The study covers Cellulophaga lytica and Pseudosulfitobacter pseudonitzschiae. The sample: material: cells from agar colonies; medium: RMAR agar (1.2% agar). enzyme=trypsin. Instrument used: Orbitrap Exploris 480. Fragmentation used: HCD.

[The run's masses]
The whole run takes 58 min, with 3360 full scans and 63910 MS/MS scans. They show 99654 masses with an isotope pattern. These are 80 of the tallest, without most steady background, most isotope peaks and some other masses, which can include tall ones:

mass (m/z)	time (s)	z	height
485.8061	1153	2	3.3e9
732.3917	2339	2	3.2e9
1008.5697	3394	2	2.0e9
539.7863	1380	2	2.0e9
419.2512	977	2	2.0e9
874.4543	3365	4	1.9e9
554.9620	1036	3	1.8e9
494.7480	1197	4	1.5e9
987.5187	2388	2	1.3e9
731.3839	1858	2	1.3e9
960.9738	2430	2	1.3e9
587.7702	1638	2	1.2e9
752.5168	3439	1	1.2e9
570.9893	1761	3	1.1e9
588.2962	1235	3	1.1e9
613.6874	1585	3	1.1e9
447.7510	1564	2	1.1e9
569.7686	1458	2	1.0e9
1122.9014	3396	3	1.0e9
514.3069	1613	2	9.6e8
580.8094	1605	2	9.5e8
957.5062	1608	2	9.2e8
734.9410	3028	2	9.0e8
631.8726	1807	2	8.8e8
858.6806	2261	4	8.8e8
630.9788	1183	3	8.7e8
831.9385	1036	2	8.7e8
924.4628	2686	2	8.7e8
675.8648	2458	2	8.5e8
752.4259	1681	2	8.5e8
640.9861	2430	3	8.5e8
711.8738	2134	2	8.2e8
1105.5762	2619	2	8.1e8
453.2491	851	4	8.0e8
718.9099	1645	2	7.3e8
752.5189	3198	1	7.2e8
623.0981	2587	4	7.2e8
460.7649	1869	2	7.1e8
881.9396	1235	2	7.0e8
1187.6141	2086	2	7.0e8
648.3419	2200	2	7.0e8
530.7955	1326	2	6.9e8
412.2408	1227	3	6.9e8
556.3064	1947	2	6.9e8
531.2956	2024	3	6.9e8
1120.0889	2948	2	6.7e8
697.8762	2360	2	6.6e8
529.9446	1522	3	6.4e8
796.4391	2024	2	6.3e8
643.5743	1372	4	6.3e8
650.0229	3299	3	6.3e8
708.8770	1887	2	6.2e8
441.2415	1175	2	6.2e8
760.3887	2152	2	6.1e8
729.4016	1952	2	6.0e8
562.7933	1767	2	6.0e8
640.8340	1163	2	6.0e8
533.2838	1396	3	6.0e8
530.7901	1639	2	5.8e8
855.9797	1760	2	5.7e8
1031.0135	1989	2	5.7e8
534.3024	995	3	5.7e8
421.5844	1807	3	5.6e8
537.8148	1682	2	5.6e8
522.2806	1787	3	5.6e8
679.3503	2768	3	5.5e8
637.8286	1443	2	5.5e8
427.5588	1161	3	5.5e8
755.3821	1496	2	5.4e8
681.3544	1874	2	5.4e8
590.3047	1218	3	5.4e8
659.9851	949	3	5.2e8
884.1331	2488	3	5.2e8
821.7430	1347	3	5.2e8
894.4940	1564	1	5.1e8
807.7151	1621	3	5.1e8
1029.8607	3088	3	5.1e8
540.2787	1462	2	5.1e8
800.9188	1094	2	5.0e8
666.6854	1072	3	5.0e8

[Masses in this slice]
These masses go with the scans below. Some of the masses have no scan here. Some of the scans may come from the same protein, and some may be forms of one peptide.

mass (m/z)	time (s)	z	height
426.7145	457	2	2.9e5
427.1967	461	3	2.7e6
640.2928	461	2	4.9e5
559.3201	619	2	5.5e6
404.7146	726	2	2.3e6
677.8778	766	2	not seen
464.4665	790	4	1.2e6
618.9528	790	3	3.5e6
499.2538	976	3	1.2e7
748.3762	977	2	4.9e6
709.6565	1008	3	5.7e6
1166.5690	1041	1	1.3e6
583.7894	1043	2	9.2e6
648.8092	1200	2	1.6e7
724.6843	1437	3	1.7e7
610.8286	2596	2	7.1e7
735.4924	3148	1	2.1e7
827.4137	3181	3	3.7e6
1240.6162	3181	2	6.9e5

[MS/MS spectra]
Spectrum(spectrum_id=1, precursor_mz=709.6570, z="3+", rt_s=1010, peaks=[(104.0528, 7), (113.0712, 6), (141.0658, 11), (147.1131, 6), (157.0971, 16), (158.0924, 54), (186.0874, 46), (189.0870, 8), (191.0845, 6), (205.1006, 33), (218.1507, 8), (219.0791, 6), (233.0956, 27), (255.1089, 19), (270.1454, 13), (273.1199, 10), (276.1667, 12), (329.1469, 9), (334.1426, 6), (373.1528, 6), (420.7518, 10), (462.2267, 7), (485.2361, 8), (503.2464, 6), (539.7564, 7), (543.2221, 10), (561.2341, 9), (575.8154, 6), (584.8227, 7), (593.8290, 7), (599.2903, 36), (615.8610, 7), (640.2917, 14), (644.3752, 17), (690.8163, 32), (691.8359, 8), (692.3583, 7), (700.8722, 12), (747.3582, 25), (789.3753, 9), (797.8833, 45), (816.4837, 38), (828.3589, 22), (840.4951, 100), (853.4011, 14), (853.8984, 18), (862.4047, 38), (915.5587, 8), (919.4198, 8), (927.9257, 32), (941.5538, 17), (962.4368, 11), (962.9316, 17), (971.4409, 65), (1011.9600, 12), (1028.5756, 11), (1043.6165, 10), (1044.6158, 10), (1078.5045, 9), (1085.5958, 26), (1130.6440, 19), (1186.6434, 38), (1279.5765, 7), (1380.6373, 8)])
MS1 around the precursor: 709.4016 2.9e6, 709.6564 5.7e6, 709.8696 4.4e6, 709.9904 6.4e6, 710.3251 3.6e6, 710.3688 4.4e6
Possible sequences:
- NASMETLTSNHINDHGETR 99%
Protein: histidine kinase (Celly_2939, F0RC92)
Identified fragments: 104.0528 [M immonium]; 158.0924 [a2]; 186.0874 [b2]; 191.0845 [internal SM-CO]; 219.0791 [internal SM]; 255.1089 [b3-H2O]; 273.1199 [b3]; 276.1667 [y2]; 462.2267 [y4]; 539.7564 [y9^2]; 599.2903 [y5]; 640.2917 [y11^2]; 690.8163 [y12^2]; 747.3582 [y13^2]; 789.3753 [y14-NH3^2]; 797.8833 [y14^2]; 828.3589 [y7]; 853.4011 [y15-H2O^2]; 853.8984 [y15-NH3^2]; 862.4047 [y15^2]; 919.4198 [y16-NH3^2]; 927.9257 [y16^2]; 962.4368 [y17-H2O^2]; 962.9316 [y17-NH3^2]; 971.4409 [y17^2]; 1078.5045 [y9]; 1279.5765 [y11]; 1380.6373 [y12]
Looks chimeric with: STVSGAVPTLKETK (2+), giving 147.1131 [y1]; 189.0870 [b2]; 503.2464 [b6]; 816.4837 [y7]; 1043.6165 [y10]; 1130.6440 [y11]

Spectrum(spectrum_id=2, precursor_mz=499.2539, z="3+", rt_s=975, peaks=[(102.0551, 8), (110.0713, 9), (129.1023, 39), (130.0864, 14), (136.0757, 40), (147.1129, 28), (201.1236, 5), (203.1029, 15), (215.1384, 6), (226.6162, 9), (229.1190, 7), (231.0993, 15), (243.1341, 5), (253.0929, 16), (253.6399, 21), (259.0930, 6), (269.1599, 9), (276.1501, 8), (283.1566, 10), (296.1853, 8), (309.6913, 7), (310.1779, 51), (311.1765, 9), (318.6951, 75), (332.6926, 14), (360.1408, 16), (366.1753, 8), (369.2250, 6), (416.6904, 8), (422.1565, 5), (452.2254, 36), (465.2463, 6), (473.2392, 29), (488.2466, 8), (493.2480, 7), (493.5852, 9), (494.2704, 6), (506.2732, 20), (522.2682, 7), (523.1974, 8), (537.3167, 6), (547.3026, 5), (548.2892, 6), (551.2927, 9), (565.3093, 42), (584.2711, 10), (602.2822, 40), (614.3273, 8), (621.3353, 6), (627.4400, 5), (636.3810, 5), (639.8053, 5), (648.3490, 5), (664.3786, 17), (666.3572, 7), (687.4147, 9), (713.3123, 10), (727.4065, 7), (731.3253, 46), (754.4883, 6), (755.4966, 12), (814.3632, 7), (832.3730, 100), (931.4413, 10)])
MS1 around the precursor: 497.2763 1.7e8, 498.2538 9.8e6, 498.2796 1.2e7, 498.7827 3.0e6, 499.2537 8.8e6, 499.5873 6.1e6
Possible sequences:
- AKHDLVTEEYYK 99%
Protein: FixH family protein (Celly_2054, F0REA1)
Identified fragments: 102.0551 [E immonium]; 110.0713 [H immonium]; 129.1023 [y1-H2O]; 130.0864 [y1-NH3]; 136.0757 [Y immonium]; 147.1129 [y1]; 201.1236 [internal VT]; 203.1029 [internal TE-CO]; 226.6162 [b4^2]; 229.1190 [internal DL]; 231.0993 [internal TE]; 253.0929 [internal HD]; 259.0930 [internal EE]; 283.1566 [b5^2]; 310.1779 [y2]; 332.6926 [b6^2]; 360.1408 [internal TEE]; 366.1753 [internal HDL]; 416.6904 [y6^2]; 422.1565 [internal EEY]; 452.2254 [b4]; 465.2463 [internal HDLV]; 473.2392 [y3]; 493.2480 [precursor-H2O^3]; 493.5852 [precursor-H2O^3 isotope]; 494.2704 [internal KHDL]; 537.3167 [a5]; 547.3026 [b5-H2O]; 565.3093 [b5]; 584.2711 [y4-H2O]; 602.2822 [y4]; 636.3810 [a6]; 639.8053 [y10-H2O^2]; 664.3786 [b6]; 713.3123 [y5-H2O]; 731.3253 [y5]; 814.3632 [y6-H2O]; 832.3730 [y6]; 931.4413 [y7]

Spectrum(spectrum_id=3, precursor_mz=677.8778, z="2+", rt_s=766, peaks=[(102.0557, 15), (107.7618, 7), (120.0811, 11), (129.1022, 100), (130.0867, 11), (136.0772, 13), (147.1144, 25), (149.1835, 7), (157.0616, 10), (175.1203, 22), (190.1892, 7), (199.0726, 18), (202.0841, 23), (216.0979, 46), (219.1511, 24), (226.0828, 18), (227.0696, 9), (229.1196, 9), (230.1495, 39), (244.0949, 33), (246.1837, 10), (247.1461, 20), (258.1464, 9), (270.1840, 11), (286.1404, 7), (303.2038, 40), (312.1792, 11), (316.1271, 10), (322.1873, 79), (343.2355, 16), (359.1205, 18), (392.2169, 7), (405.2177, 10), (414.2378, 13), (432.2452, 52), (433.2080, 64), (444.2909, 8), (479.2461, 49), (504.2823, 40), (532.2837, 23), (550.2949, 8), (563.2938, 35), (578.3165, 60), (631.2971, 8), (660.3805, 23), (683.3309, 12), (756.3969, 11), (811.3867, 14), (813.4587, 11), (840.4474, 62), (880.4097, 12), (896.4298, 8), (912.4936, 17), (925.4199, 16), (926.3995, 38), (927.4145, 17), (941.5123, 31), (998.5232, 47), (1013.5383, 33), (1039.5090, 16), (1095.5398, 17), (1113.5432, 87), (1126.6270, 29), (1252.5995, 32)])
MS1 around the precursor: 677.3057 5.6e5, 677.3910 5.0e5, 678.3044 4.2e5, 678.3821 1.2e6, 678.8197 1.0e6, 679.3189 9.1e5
Possible sequences: unknown
A peptide near this m/z would explain some peaks: NEDGTYVVSGSTK (2+), giving 147.1144 [y1]; 244.0949 [b2]; 359.1205 [b3]; 392.2169 [y4]; 479.2461 [y5]; 578.3165 [y6]; 840.4474 [y8]; 1113.5432 [y11]

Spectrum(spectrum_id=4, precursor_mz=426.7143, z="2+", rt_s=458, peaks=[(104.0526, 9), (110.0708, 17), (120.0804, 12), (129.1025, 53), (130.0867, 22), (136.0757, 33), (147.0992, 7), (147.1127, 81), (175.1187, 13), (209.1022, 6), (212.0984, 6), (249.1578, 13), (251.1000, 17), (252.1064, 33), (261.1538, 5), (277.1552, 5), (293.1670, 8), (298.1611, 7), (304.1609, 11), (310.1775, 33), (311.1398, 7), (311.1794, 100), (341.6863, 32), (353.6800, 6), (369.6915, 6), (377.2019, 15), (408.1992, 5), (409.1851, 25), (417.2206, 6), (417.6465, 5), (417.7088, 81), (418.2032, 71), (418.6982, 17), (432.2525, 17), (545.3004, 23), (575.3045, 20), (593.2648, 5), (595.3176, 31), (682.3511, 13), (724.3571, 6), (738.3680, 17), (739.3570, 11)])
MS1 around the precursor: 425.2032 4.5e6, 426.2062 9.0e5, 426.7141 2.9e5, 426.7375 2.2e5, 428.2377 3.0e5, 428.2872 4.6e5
Possible sequences: no peptide assigned

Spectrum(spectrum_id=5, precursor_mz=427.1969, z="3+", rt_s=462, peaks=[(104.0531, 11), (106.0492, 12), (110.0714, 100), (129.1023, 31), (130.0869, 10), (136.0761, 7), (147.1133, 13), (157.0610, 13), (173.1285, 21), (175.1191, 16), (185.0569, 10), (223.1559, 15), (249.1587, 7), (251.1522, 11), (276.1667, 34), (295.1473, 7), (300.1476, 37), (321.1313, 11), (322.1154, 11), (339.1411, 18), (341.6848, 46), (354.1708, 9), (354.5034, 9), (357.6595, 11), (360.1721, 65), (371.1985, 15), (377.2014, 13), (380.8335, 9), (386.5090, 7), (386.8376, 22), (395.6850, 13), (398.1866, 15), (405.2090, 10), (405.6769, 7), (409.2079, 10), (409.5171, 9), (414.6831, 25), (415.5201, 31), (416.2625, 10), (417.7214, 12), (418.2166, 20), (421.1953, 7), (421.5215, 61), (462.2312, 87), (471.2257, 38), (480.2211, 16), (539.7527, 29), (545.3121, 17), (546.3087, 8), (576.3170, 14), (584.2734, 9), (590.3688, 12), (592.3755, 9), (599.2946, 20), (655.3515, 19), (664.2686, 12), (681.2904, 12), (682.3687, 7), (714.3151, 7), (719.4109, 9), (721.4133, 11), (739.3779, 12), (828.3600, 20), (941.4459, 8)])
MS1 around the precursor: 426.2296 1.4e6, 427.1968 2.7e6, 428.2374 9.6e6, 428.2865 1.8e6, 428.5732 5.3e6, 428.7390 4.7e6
Compared with scan 1, the neutral mass is about 847.38 Da lighter. The peaks in common include scan 1's y2, y4, y5, y7 and y9^2.
Possible sequences:
- SNHINDHGETR 99%
Protein: histidine kinase (Celly_2939, F0RC92)
Identified fragments: 110.0714 [H immonium]; 175.1191 [y1]; 185.0569 [b2-NH3]; 223.1559 [internal HI-CO]; 251.1522 [internal HI]; 276.1667 [y2]; 300.1476 [y5^2]; 321.1313 [b3-H2O]; 322.1154 [b3-NH3]; 339.1411 [b3]; 357.6595 [y6^2]; 360.1721 [y9^3]; 398.1866 [y10^3]; 405.2090 [y3]; 405.6769 [y7-H2O^2]; 414.6831 [y7^2]; 421.1953 [precursor-H2O^3]; 421.5215 [precursor-NH3^3]; 462.2312 [y4]; 471.2257 [y8^2]; 480.2211 [internal HIND]; 539.7527 [y9^2]; 599.2946 [y5]; 664.2686 [b6-NH3]; 681.2904 [b6]; 714.3151 [y6]; 828.3600 [y7]; 941.4459 [y8]

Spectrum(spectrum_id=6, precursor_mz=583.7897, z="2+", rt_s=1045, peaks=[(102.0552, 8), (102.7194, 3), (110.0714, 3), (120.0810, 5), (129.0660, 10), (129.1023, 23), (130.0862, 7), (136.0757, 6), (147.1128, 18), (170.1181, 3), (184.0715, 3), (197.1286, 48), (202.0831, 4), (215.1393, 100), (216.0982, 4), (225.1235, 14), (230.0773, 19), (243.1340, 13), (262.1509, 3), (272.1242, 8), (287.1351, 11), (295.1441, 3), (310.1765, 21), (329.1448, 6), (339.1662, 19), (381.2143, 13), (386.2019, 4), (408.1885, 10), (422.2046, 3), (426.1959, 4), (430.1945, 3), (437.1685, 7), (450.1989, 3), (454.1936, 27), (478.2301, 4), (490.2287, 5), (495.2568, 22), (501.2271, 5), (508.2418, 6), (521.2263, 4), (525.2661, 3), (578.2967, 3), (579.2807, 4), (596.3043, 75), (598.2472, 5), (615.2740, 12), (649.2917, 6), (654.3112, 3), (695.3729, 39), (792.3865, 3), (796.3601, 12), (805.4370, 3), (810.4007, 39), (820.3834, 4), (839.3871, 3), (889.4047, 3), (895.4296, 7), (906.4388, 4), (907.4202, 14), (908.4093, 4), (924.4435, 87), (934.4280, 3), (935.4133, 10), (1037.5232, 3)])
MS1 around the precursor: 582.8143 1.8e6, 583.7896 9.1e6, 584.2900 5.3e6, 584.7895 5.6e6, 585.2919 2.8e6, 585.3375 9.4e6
Possible sequences:
- EINDVTNAYK 99%
Protein: FixH family protein (Celly_2054, F0REA1)
Identified fragments: 102.0552 [a1]; 129.1023 [y1-H2O]; 130.0862 [y1-NH3]; 136.0757 [Y immonium]; 147.1128 [y1]; 202.0831 [internal ND-CO]; 215.1393 [a2]; 216.0982 [internal TN]; 225.1235 [b2-H2O]; 230.0773 [internal ND]; 243.1340 [b2]; 287.1351 [internal TNA]; 310.1765 [y2]; 329.1448 [internal NDV]; 339.1662 [b3-H2O]; 381.2143 [y3]; 386.2019 [internal VTNA]; 430.1945 [internal NDVT]; 450.1989 [internal TNAY]; 454.1936 [b4-H2O]; 478.2301 [y4-NH3]; 495.2568 [y4]; 578.2967 [y5-H2O]; 579.2807 [y5-NH3]; 596.3043 [y5]; 654.3112 [b6-H2O]; 695.3729 [y6]; 792.3865 [y7-H2O]; 810.4007 [y7]; 839.3871 [b8-H2O]; 906.4388 [y8-H2O]; 907.4202 [y8-NH3]; 924.4435 [y8]; 1037.5232 [y9]

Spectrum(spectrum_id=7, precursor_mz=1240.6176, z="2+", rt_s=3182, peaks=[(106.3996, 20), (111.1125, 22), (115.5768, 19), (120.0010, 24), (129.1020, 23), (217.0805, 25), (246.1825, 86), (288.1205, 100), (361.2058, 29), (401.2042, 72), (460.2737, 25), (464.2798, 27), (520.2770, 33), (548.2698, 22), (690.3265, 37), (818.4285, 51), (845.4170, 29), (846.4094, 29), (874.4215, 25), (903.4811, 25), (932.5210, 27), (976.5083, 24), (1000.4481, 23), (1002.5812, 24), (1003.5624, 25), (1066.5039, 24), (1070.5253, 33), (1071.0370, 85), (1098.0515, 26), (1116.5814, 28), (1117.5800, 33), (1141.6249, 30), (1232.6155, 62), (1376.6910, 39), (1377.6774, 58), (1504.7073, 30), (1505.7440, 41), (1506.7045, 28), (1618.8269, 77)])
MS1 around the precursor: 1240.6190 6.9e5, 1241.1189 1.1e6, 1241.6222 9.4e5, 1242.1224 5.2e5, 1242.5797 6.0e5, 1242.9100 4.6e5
Possible sequences:
- TDALFESVLQMENAIKDDVDVK 99%
Protein: histidine kinase (Celly_2939, F0RC92)
Identified fragments: 129.1020 [y1-H2O]; 217.0805 [b2]; 246.1825 [y2]; 288.1205 [b3]; 361.2058 [y3]; 401.2042 [b4]; 460.2737 [y4]; 520.2770 [a5]; 548.2698 [b5]; 690.3265 [y6]; 818.4285 [y7]; 845.4170 [b8-H2O]; 976.5083 [b9]; 1116.5814 [y10]; 1117.5800 [y10 isotope]; 1376.6910 [y12]; 1504.7073 [y13]

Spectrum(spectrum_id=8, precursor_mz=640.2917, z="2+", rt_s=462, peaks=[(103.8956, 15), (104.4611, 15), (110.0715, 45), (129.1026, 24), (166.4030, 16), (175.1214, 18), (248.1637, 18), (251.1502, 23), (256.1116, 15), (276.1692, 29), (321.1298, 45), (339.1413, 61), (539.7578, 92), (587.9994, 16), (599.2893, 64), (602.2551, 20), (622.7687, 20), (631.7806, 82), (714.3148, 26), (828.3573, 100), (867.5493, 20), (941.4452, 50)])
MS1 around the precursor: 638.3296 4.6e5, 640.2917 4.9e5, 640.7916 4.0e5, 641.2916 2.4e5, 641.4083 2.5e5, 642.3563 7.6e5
Same neutral mass as scan 5, at another charge and at about the same time. The peaks in common include scan 5's b3, y1, y2, y5, y6, y7, y8 and y9^2.
Possible sequences:
- SNHINDHGETR 99%
Protein: histidine kinase (Celly_2939, F0RC92)
Identified fragments: 110.0715 [H immonium]; 175.1214 [y1]; 251.1502 [internal HI]; 276.1692 [y2]; 321.1298 [b3-H2O]; 339.1413 [b3]; 539.7578 [y9^2]; 599.2893 [y5]; 631.7806 [precursor-NH3^2]; 714.3148 [y6]; 828.3573 [y7]; 941.4452 [y8]

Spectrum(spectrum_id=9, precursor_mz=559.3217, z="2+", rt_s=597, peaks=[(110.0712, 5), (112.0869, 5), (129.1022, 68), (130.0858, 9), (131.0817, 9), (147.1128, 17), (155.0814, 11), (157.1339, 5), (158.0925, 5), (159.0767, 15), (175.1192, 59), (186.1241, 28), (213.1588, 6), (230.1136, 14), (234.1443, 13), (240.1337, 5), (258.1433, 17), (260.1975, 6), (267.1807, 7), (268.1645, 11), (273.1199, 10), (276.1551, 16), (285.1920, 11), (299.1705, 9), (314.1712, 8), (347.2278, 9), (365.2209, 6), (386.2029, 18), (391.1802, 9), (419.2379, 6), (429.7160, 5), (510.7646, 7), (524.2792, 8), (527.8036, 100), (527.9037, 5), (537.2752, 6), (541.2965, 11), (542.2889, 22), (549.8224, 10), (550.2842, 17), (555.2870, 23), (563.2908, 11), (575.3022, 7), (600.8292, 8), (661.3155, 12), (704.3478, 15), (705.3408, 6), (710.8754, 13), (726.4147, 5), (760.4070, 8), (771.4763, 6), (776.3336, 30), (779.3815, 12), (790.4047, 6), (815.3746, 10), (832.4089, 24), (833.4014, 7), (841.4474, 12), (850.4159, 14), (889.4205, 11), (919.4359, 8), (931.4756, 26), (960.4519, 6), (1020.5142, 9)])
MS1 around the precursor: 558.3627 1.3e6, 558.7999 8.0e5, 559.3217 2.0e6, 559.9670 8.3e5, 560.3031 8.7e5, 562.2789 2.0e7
Possible sequences: unassigned
A peptide near this m/z would explain some peaks: GKVQEAIDEK (2+), giving 147.1128 [y1]; 186.1241 [b2]; 276.1551 [y2]; 285.1920 [b3]; 391.1802 [y3]; 575.3022 [y5]; 704.3478 [y6]; 726.4147 [b7]; 832.4089 [y7]; 841.4474 [b8]; 931.4756 [y8]

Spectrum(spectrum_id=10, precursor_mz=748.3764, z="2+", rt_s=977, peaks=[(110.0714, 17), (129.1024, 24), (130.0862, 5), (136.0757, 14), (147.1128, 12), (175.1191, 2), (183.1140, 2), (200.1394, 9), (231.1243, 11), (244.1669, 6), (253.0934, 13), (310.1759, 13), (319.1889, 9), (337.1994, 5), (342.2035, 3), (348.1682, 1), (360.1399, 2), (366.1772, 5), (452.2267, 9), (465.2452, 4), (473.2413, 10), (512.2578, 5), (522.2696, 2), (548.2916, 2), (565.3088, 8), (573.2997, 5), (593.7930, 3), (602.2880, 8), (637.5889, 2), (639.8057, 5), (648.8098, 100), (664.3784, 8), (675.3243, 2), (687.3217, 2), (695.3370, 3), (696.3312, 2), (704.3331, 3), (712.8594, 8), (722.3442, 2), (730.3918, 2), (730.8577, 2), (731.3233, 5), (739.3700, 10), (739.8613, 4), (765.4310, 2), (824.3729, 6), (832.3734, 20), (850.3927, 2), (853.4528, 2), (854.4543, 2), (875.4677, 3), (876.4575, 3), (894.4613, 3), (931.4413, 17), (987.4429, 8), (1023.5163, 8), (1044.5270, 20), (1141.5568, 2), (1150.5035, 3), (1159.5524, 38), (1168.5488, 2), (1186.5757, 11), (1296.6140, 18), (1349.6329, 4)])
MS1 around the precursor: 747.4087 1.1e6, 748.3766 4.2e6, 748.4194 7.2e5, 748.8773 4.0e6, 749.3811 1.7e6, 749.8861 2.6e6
Same neutral mass as scan 2, in a different charge state and at about the same time. The peaks in common include scan 2's b6, y1, y2, y3, y4, y5, y6 and y7.
Possible sequences:
- AKHDLVTEEYYK 99%
Protein: FixH family protein (Celly_2054, F0REA1)
Identified fragments: 110.0714 [H immonium]; 129.1024 [y1-H2O]; 130.0862 [y1-NH3]; 136.0757 [Y immonium]; 147.1128 [y1]; 183.1140 [b2-NH3]; 200.1394 [b2]; 253.0934 [internal HD]; 310.1759 [y2]; 319.1889 [b3-H2O]; 337.1994 [b3]; 360.1399 [internal TEE]; 366.1772 [internal HDL]; 452.2267 [b4]; 465.2452 [internal HDLV]; 473.2413 [y3]; 512.2578 [b9^2]; 565.3088 [b5]; 593.7930 [b10^2]; 602.2880 [y4]; 639.8057 [y10-H2O^2]; 648.8098 [y10^2]; 664.3784 [b6]; 675.3243 [b11^2]; 712.8594 [y11^2]; 731.3233 [y5]; 739.3700 [precursor-H2O^2]; 739.8613 [precursor-NH3^2]; 765.4310 [b7]; 832.3734 [y6]; 876.4575 [b8-H2O]; 894.4613 [b8]; 931.4413 [y7]; 1023.5163 [b9]; 1044.5270 [y8]; 1141.5568 [y9-H2O]; 1159.5524 [y9]; 1186.5757 [b10]; 1296.6140 [y10]; 1349.6329 [b11]

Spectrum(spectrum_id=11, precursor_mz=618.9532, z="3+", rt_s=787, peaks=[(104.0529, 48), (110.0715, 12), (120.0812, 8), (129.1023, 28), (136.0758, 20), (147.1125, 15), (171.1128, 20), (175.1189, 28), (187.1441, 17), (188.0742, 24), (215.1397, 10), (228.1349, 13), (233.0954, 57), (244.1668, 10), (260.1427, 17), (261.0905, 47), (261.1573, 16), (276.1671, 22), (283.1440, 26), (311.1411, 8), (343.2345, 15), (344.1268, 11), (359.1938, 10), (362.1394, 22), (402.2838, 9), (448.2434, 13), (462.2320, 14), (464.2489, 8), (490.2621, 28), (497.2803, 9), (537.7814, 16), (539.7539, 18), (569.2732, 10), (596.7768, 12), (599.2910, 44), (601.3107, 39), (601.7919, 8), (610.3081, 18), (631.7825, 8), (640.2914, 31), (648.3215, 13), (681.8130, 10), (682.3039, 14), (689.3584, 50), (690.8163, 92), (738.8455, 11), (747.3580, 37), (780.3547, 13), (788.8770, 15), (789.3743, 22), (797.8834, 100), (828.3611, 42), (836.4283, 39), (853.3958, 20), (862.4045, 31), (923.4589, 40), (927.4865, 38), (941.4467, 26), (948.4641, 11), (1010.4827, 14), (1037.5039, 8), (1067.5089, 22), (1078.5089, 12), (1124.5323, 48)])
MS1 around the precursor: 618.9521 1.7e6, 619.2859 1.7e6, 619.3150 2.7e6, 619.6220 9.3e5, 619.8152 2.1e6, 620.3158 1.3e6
Against scan 1, the neutral mass is about 272.11 Da lighter. Recurring here: scan 1's y7, y9, y9^2, y11^2, y12^2, y13^2, y14^2 and y15^2.
Possible sequences:
- METLTSNHINDHGETR 99%
Protein: histidine kinase (Celly_2939, F0RC92)
Identified fragments: 104.0529 [M immonium]; 110.0715 [H immonium]; 175.1189 [y1]; 187.1441 [internal TL-CO]; 215.1397 [internal TL]; 228.1349 [internal IN]; 233.0954 [a2]; 261.0905 [b2]; 276.1671 [y2]; 344.1268 [b3-H2O]; 362.1394 [b3]; 462.2320 [y4]; 539.7539 [y9^2]; 596.7768 [y10^2]; 599.2910 [y5]; 631.7825 [y11-NH3^2]; 640.2914 [y11^2]; 681.8130 [y12-H2O^2]; 682.3039 [y12-NH3^2]; 690.8163 [y12^2]; 738.8455 [y13-NH3^2]; 747.3580 [y13^2]; 788.8770 [y14-H2O^2]; 789.3743 [y14-NH3^2]; 797.8834 [y14^2]; 828.3611 [y7]; 853.3958 [y15-H2O^2]; 862.4045 [y15^2]; 941.4467 [y8]; 1078.5089 [y9]

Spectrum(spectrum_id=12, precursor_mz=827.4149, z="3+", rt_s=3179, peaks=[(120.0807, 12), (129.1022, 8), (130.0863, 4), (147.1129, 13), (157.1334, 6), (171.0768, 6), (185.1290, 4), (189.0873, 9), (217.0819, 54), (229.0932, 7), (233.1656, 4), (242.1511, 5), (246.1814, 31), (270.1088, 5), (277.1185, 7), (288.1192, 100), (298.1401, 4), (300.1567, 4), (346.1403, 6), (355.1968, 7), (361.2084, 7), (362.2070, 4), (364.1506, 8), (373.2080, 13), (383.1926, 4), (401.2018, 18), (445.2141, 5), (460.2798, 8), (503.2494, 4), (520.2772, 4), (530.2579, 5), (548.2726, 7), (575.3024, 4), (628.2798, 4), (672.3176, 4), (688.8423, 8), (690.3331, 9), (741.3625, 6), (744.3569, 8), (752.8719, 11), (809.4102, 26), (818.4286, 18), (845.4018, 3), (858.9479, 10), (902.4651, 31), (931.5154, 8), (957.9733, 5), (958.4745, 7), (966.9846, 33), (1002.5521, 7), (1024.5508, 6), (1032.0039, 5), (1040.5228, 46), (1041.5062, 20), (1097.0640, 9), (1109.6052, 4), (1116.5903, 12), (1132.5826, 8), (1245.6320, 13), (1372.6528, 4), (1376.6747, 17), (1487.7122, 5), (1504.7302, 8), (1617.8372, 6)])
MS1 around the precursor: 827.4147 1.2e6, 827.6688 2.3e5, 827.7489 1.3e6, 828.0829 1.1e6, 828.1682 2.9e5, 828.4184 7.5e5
The same neutral mass as scan 7, at another charge and at about the same time. The peaks in common include scan 7's y2, y3, y4, y6, y7, y10, y12 and y13.
Possible sequences:
- TDALFESVLQMENAIKDDVDVK 99%
Protein: histidine kinase (Celly_2939, F0RC92)
Identified fragments: 120.0807 [F immonium]; 129.1022 [y1-H2O]; 130.0863 [y1-NH3]; 147.1129 [y1]; 157.1334 [internal AL-CO]; 185.1290 [internal AL]; 189.0873 [a2]; 217.0819 [b2]; 242.1511 [internal LQ]; 246.1814 [y2]; 270.1088 [b3-H2O]; 277.1185 [internal FE]; 288.1192 [b3]; 300.1567 [internal DAL]; 346.1403 [internal FES-H2O]; 361.2084 [y3]; 364.1506 [internal FES]; 373.2080 [a4]; 383.1926 [b4-H2O]; 401.2018 [b4]; 460.2798 [y4]; 520.2772 [a5]; 530.2579 [b5-H2O]; 548.2726 [b5]; 575.3024 [y5]; 672.3176 [y6-H2O]; 688.8423 [y12^2]; 690.3331 [y6]; 744.3569 [y13-NH3^2]; 752.8719 [y13^2]; 809.4102 [y14^2]; 818.4286 [y7]; 845.4018 [b8-H2O]; 858.9479 [y15^2]; 902.4651 [y16^2]; 931.5154 [y8]; 957.9733 [y17-H2O^2]; 958.4745 [y17-H2O^2 isotope]; 966.9846 [y17^2]; 1002.5521 [y9]; 1032.0039 [y18-NH3^2]; 1040.5228 [y18^2]; 1097.0640 [y19^2]; 1116.5903 [y10]; 1132.5826 [y20^2]; 1245.6320 [y11]; 1376.6747 [y12]; 1487.7122 [y13-NH3]; 1504.7302 [y13]; 1617.8372 [y14]

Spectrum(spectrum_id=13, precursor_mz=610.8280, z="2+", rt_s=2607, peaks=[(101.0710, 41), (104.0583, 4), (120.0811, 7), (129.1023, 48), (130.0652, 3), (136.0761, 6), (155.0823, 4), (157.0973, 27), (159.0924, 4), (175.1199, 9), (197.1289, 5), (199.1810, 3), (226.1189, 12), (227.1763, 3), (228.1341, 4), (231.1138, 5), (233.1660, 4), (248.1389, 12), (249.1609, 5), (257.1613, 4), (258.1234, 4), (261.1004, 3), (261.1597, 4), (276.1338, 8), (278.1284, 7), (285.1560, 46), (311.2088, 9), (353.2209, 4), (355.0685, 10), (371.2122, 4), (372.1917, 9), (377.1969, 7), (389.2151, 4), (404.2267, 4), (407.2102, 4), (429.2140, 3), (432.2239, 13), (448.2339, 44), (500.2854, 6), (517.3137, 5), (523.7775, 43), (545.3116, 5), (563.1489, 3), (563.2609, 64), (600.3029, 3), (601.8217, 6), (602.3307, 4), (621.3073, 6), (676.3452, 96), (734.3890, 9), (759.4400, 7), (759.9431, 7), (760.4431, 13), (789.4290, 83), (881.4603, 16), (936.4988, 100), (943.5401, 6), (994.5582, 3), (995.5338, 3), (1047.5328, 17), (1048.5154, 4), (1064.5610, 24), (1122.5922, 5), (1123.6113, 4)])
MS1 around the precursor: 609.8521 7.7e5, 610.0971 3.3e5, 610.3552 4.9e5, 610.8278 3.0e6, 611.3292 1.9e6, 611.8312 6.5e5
Possible sequences: no confident match

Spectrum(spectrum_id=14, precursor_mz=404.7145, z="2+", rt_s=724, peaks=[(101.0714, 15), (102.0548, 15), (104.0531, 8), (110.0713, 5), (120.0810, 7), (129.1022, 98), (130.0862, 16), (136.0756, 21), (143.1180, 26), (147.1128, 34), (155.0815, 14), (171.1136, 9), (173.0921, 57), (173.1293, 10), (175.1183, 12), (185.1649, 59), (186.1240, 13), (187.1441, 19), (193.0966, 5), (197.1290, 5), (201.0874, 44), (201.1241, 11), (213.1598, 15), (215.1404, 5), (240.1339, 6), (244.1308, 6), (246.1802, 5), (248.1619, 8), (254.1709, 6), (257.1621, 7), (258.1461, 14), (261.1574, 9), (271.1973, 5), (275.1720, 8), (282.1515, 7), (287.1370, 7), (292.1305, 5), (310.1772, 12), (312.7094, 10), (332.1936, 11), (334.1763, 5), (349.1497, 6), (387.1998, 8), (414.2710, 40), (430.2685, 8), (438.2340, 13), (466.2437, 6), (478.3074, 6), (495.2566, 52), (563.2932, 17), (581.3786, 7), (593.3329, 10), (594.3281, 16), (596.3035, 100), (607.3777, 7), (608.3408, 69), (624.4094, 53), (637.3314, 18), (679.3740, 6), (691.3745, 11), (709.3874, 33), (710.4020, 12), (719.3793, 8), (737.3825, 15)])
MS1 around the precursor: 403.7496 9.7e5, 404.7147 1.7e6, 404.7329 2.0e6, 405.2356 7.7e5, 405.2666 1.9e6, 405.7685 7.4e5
Possible sequences:
- AELGYQK 98%
Protein: FixH family protein (Celly_2054, F0REA1)
Identified fragments: 101.0714 [Q immonium]; 102.0548 [E immonium]; 129.1022 [y1-H2O]; 130.0862 [y1-NH3]; 136.0756 [Y immonium]; 147.1128 [y1]; 173.0921 [a2]; 201.0874 [b2]; 257.1621 [y2-H2O]; 258.1461 [y2-NH3]; 275.1720 [y2]; 334.1763 [internal LGY]; 349.1497 [internal GYQ]; 438.2340 [y3]; 495.2566 [y4]; 608.3408 [y5]; 719.3793 [y6-H2O]; 737.3825 [y6]

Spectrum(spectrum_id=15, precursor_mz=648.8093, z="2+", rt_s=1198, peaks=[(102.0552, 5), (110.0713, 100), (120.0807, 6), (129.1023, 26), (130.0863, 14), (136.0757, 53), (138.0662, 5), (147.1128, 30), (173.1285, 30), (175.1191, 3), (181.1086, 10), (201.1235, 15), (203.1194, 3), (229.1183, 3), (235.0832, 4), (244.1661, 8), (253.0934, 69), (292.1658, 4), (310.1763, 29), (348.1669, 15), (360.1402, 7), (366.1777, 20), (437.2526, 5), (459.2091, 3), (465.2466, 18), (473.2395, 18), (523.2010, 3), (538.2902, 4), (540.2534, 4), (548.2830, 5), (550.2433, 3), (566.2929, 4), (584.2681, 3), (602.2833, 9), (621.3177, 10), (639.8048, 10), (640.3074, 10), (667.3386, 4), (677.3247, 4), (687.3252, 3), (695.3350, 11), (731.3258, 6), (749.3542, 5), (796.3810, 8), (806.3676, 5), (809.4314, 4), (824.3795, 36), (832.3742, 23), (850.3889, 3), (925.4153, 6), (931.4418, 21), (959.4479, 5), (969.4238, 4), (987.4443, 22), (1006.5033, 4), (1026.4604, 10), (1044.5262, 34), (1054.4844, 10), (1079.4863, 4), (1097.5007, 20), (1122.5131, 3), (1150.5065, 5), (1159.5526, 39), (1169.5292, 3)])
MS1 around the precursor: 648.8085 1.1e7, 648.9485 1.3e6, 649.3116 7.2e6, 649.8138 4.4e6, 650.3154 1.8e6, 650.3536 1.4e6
Relative to scan 10, this peptide measures about 199.13 Da lighter. Shared peaks include scan 10's y2, y3, y4, y5, y6, y7, y8 and y9. Shifted by that mass: that scan's b4 to 253.0934 (b2 here), b5 to 366.1777 (b3 here), b6 to 465.2466 (b4 here), b7 to 566.2929 (b5 here), b8 to 695.3350 (b6 here).
Possible sequences:
- HDLVTEEYYK 99%
Protein: FixH family protein (Celly_2054, F0REA1)
Identified fragments: 102.0552 [E immonium]; 110.0713 [H immonium]; 129.1023 [y1-H2O]; 130.0863 [y1-NH3]; 136.0757 [Y immonium]; 147.1128 [y1]; 173.1285 [internal VT-CO]; 201.1235 [internal VT]; 229.1183 [internal DL]; 235.0832 [b2-H2O]; 253.0934 [b2]; 292.1658 [y2-H2O]; 310.1763 [y2]; 360.1402 [internal TEE]; 366.1777 [b3]; 437.2526 [a4]; 459.2091 [internal VTEE]; 465.2466 [b4]; 473.2395 [y3]; 523.2010 [internal TEEY]; 548.2830 [b5-H2O]; 566.2929 [b5]; 584.2681 [y4-H2O]; 602.2833 [y4]; 639.8048 [precursor-H2O^2]; 640.3074 [precursor-H2O^2 isotope]; 667.3386 [a6]; 677.3247 [b6-H2O]; 695.3350 [b6]; 731.3258 [y5]; 796.3810 [a7]; 806.3676 [b7-H2O]; 824.3795 [b7]; 832.3742 [y6]; 931.4418 [y7]; 959.4479 [a8]; 969.4238 [b8-H2O]; 987.4443 [b8]; 1044.5262 [y8]; 1122.5131 [a9]; 1150.5065 [b9]; 1159.5526 [y9]

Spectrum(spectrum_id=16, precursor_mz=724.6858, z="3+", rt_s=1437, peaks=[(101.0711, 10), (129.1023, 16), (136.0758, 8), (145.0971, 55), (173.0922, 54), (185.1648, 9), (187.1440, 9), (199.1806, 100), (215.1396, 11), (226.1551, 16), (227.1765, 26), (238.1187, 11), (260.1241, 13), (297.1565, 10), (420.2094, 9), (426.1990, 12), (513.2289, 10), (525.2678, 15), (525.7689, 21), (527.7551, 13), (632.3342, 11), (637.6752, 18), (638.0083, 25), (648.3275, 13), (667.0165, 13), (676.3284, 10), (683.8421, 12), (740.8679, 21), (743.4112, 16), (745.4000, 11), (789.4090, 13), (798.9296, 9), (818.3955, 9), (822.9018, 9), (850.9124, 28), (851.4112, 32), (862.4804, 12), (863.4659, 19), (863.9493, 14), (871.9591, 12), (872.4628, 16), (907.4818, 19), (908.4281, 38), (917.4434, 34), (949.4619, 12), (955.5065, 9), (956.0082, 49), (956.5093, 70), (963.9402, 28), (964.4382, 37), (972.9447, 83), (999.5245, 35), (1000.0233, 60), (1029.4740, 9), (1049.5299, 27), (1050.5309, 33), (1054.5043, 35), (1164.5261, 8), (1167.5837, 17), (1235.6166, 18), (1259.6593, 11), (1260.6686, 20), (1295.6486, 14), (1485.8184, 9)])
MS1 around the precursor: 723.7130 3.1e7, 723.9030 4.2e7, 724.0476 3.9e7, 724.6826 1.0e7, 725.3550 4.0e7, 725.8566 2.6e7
Possible sequences: no peptide assigned
A peptide near this m/z would explain some peaks: TASPAQEPKPLPYLQQTGDK (3+), giving 173.0922 [b2]; 260.1241 [b3]; 420.2094 [y4]; 676.3284 [y6]; 789.4090 [y7]; 1049.5299 [y9]; 1259.6593 [y11]

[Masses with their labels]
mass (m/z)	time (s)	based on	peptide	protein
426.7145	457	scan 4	unknown	-
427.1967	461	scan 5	SNHINDHGETR	histidine kinase (F0RC92)
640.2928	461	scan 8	SNHINDHGETR	histidine kinase (F0RC92)
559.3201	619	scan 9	unknown	-
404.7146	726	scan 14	AELGYQK	FixH family protein (F0REA1)
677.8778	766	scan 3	unknown	-
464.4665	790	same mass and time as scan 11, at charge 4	METLTSNHINDHGETR	histidine kinase (F0RC92)
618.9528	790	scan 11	METLTSNHINDHGETR	histidine kinase (F0RC92)
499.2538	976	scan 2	AKHDLVTEEYYK	FixH family protein (F0REA1)
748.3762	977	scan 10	AKHDLVTEEYYK	FixH family protein (F0REA1)
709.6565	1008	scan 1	NASMETLTSNHINDHGETR	histidine kinase (F0RC92)
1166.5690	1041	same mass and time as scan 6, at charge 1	EINDVTNAYK	FixH family protein (F0REA1)
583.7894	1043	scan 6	EINDVTNAYK	FixH family protein (F0REA1)
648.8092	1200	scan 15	HDLVTEEYYK	FixH family protein (F0REA1)
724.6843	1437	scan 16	unknown	-
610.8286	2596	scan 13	unknown	-
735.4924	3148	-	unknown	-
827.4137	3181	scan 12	TDALFESVLQMENAIKDDVDVK	histidine kinase (F0RC92)
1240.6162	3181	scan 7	TDALFESVLQMENAIKDDVDVK	histidine kinase (F0RC92)

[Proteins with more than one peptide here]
- Scans 1, 5, 7, 8, 11 and 12: 4 peptides of histidine kinase (Celly_2939, F0RC92). These scans cover residues 416-434 and 498-519 of its 551 residues.
- Scans 2, 6, 10, 14 and 15: 4 peptides of FixH family protein (Celly_2054, F0REA1). These scans cover residues 33-61 of its 148 residues.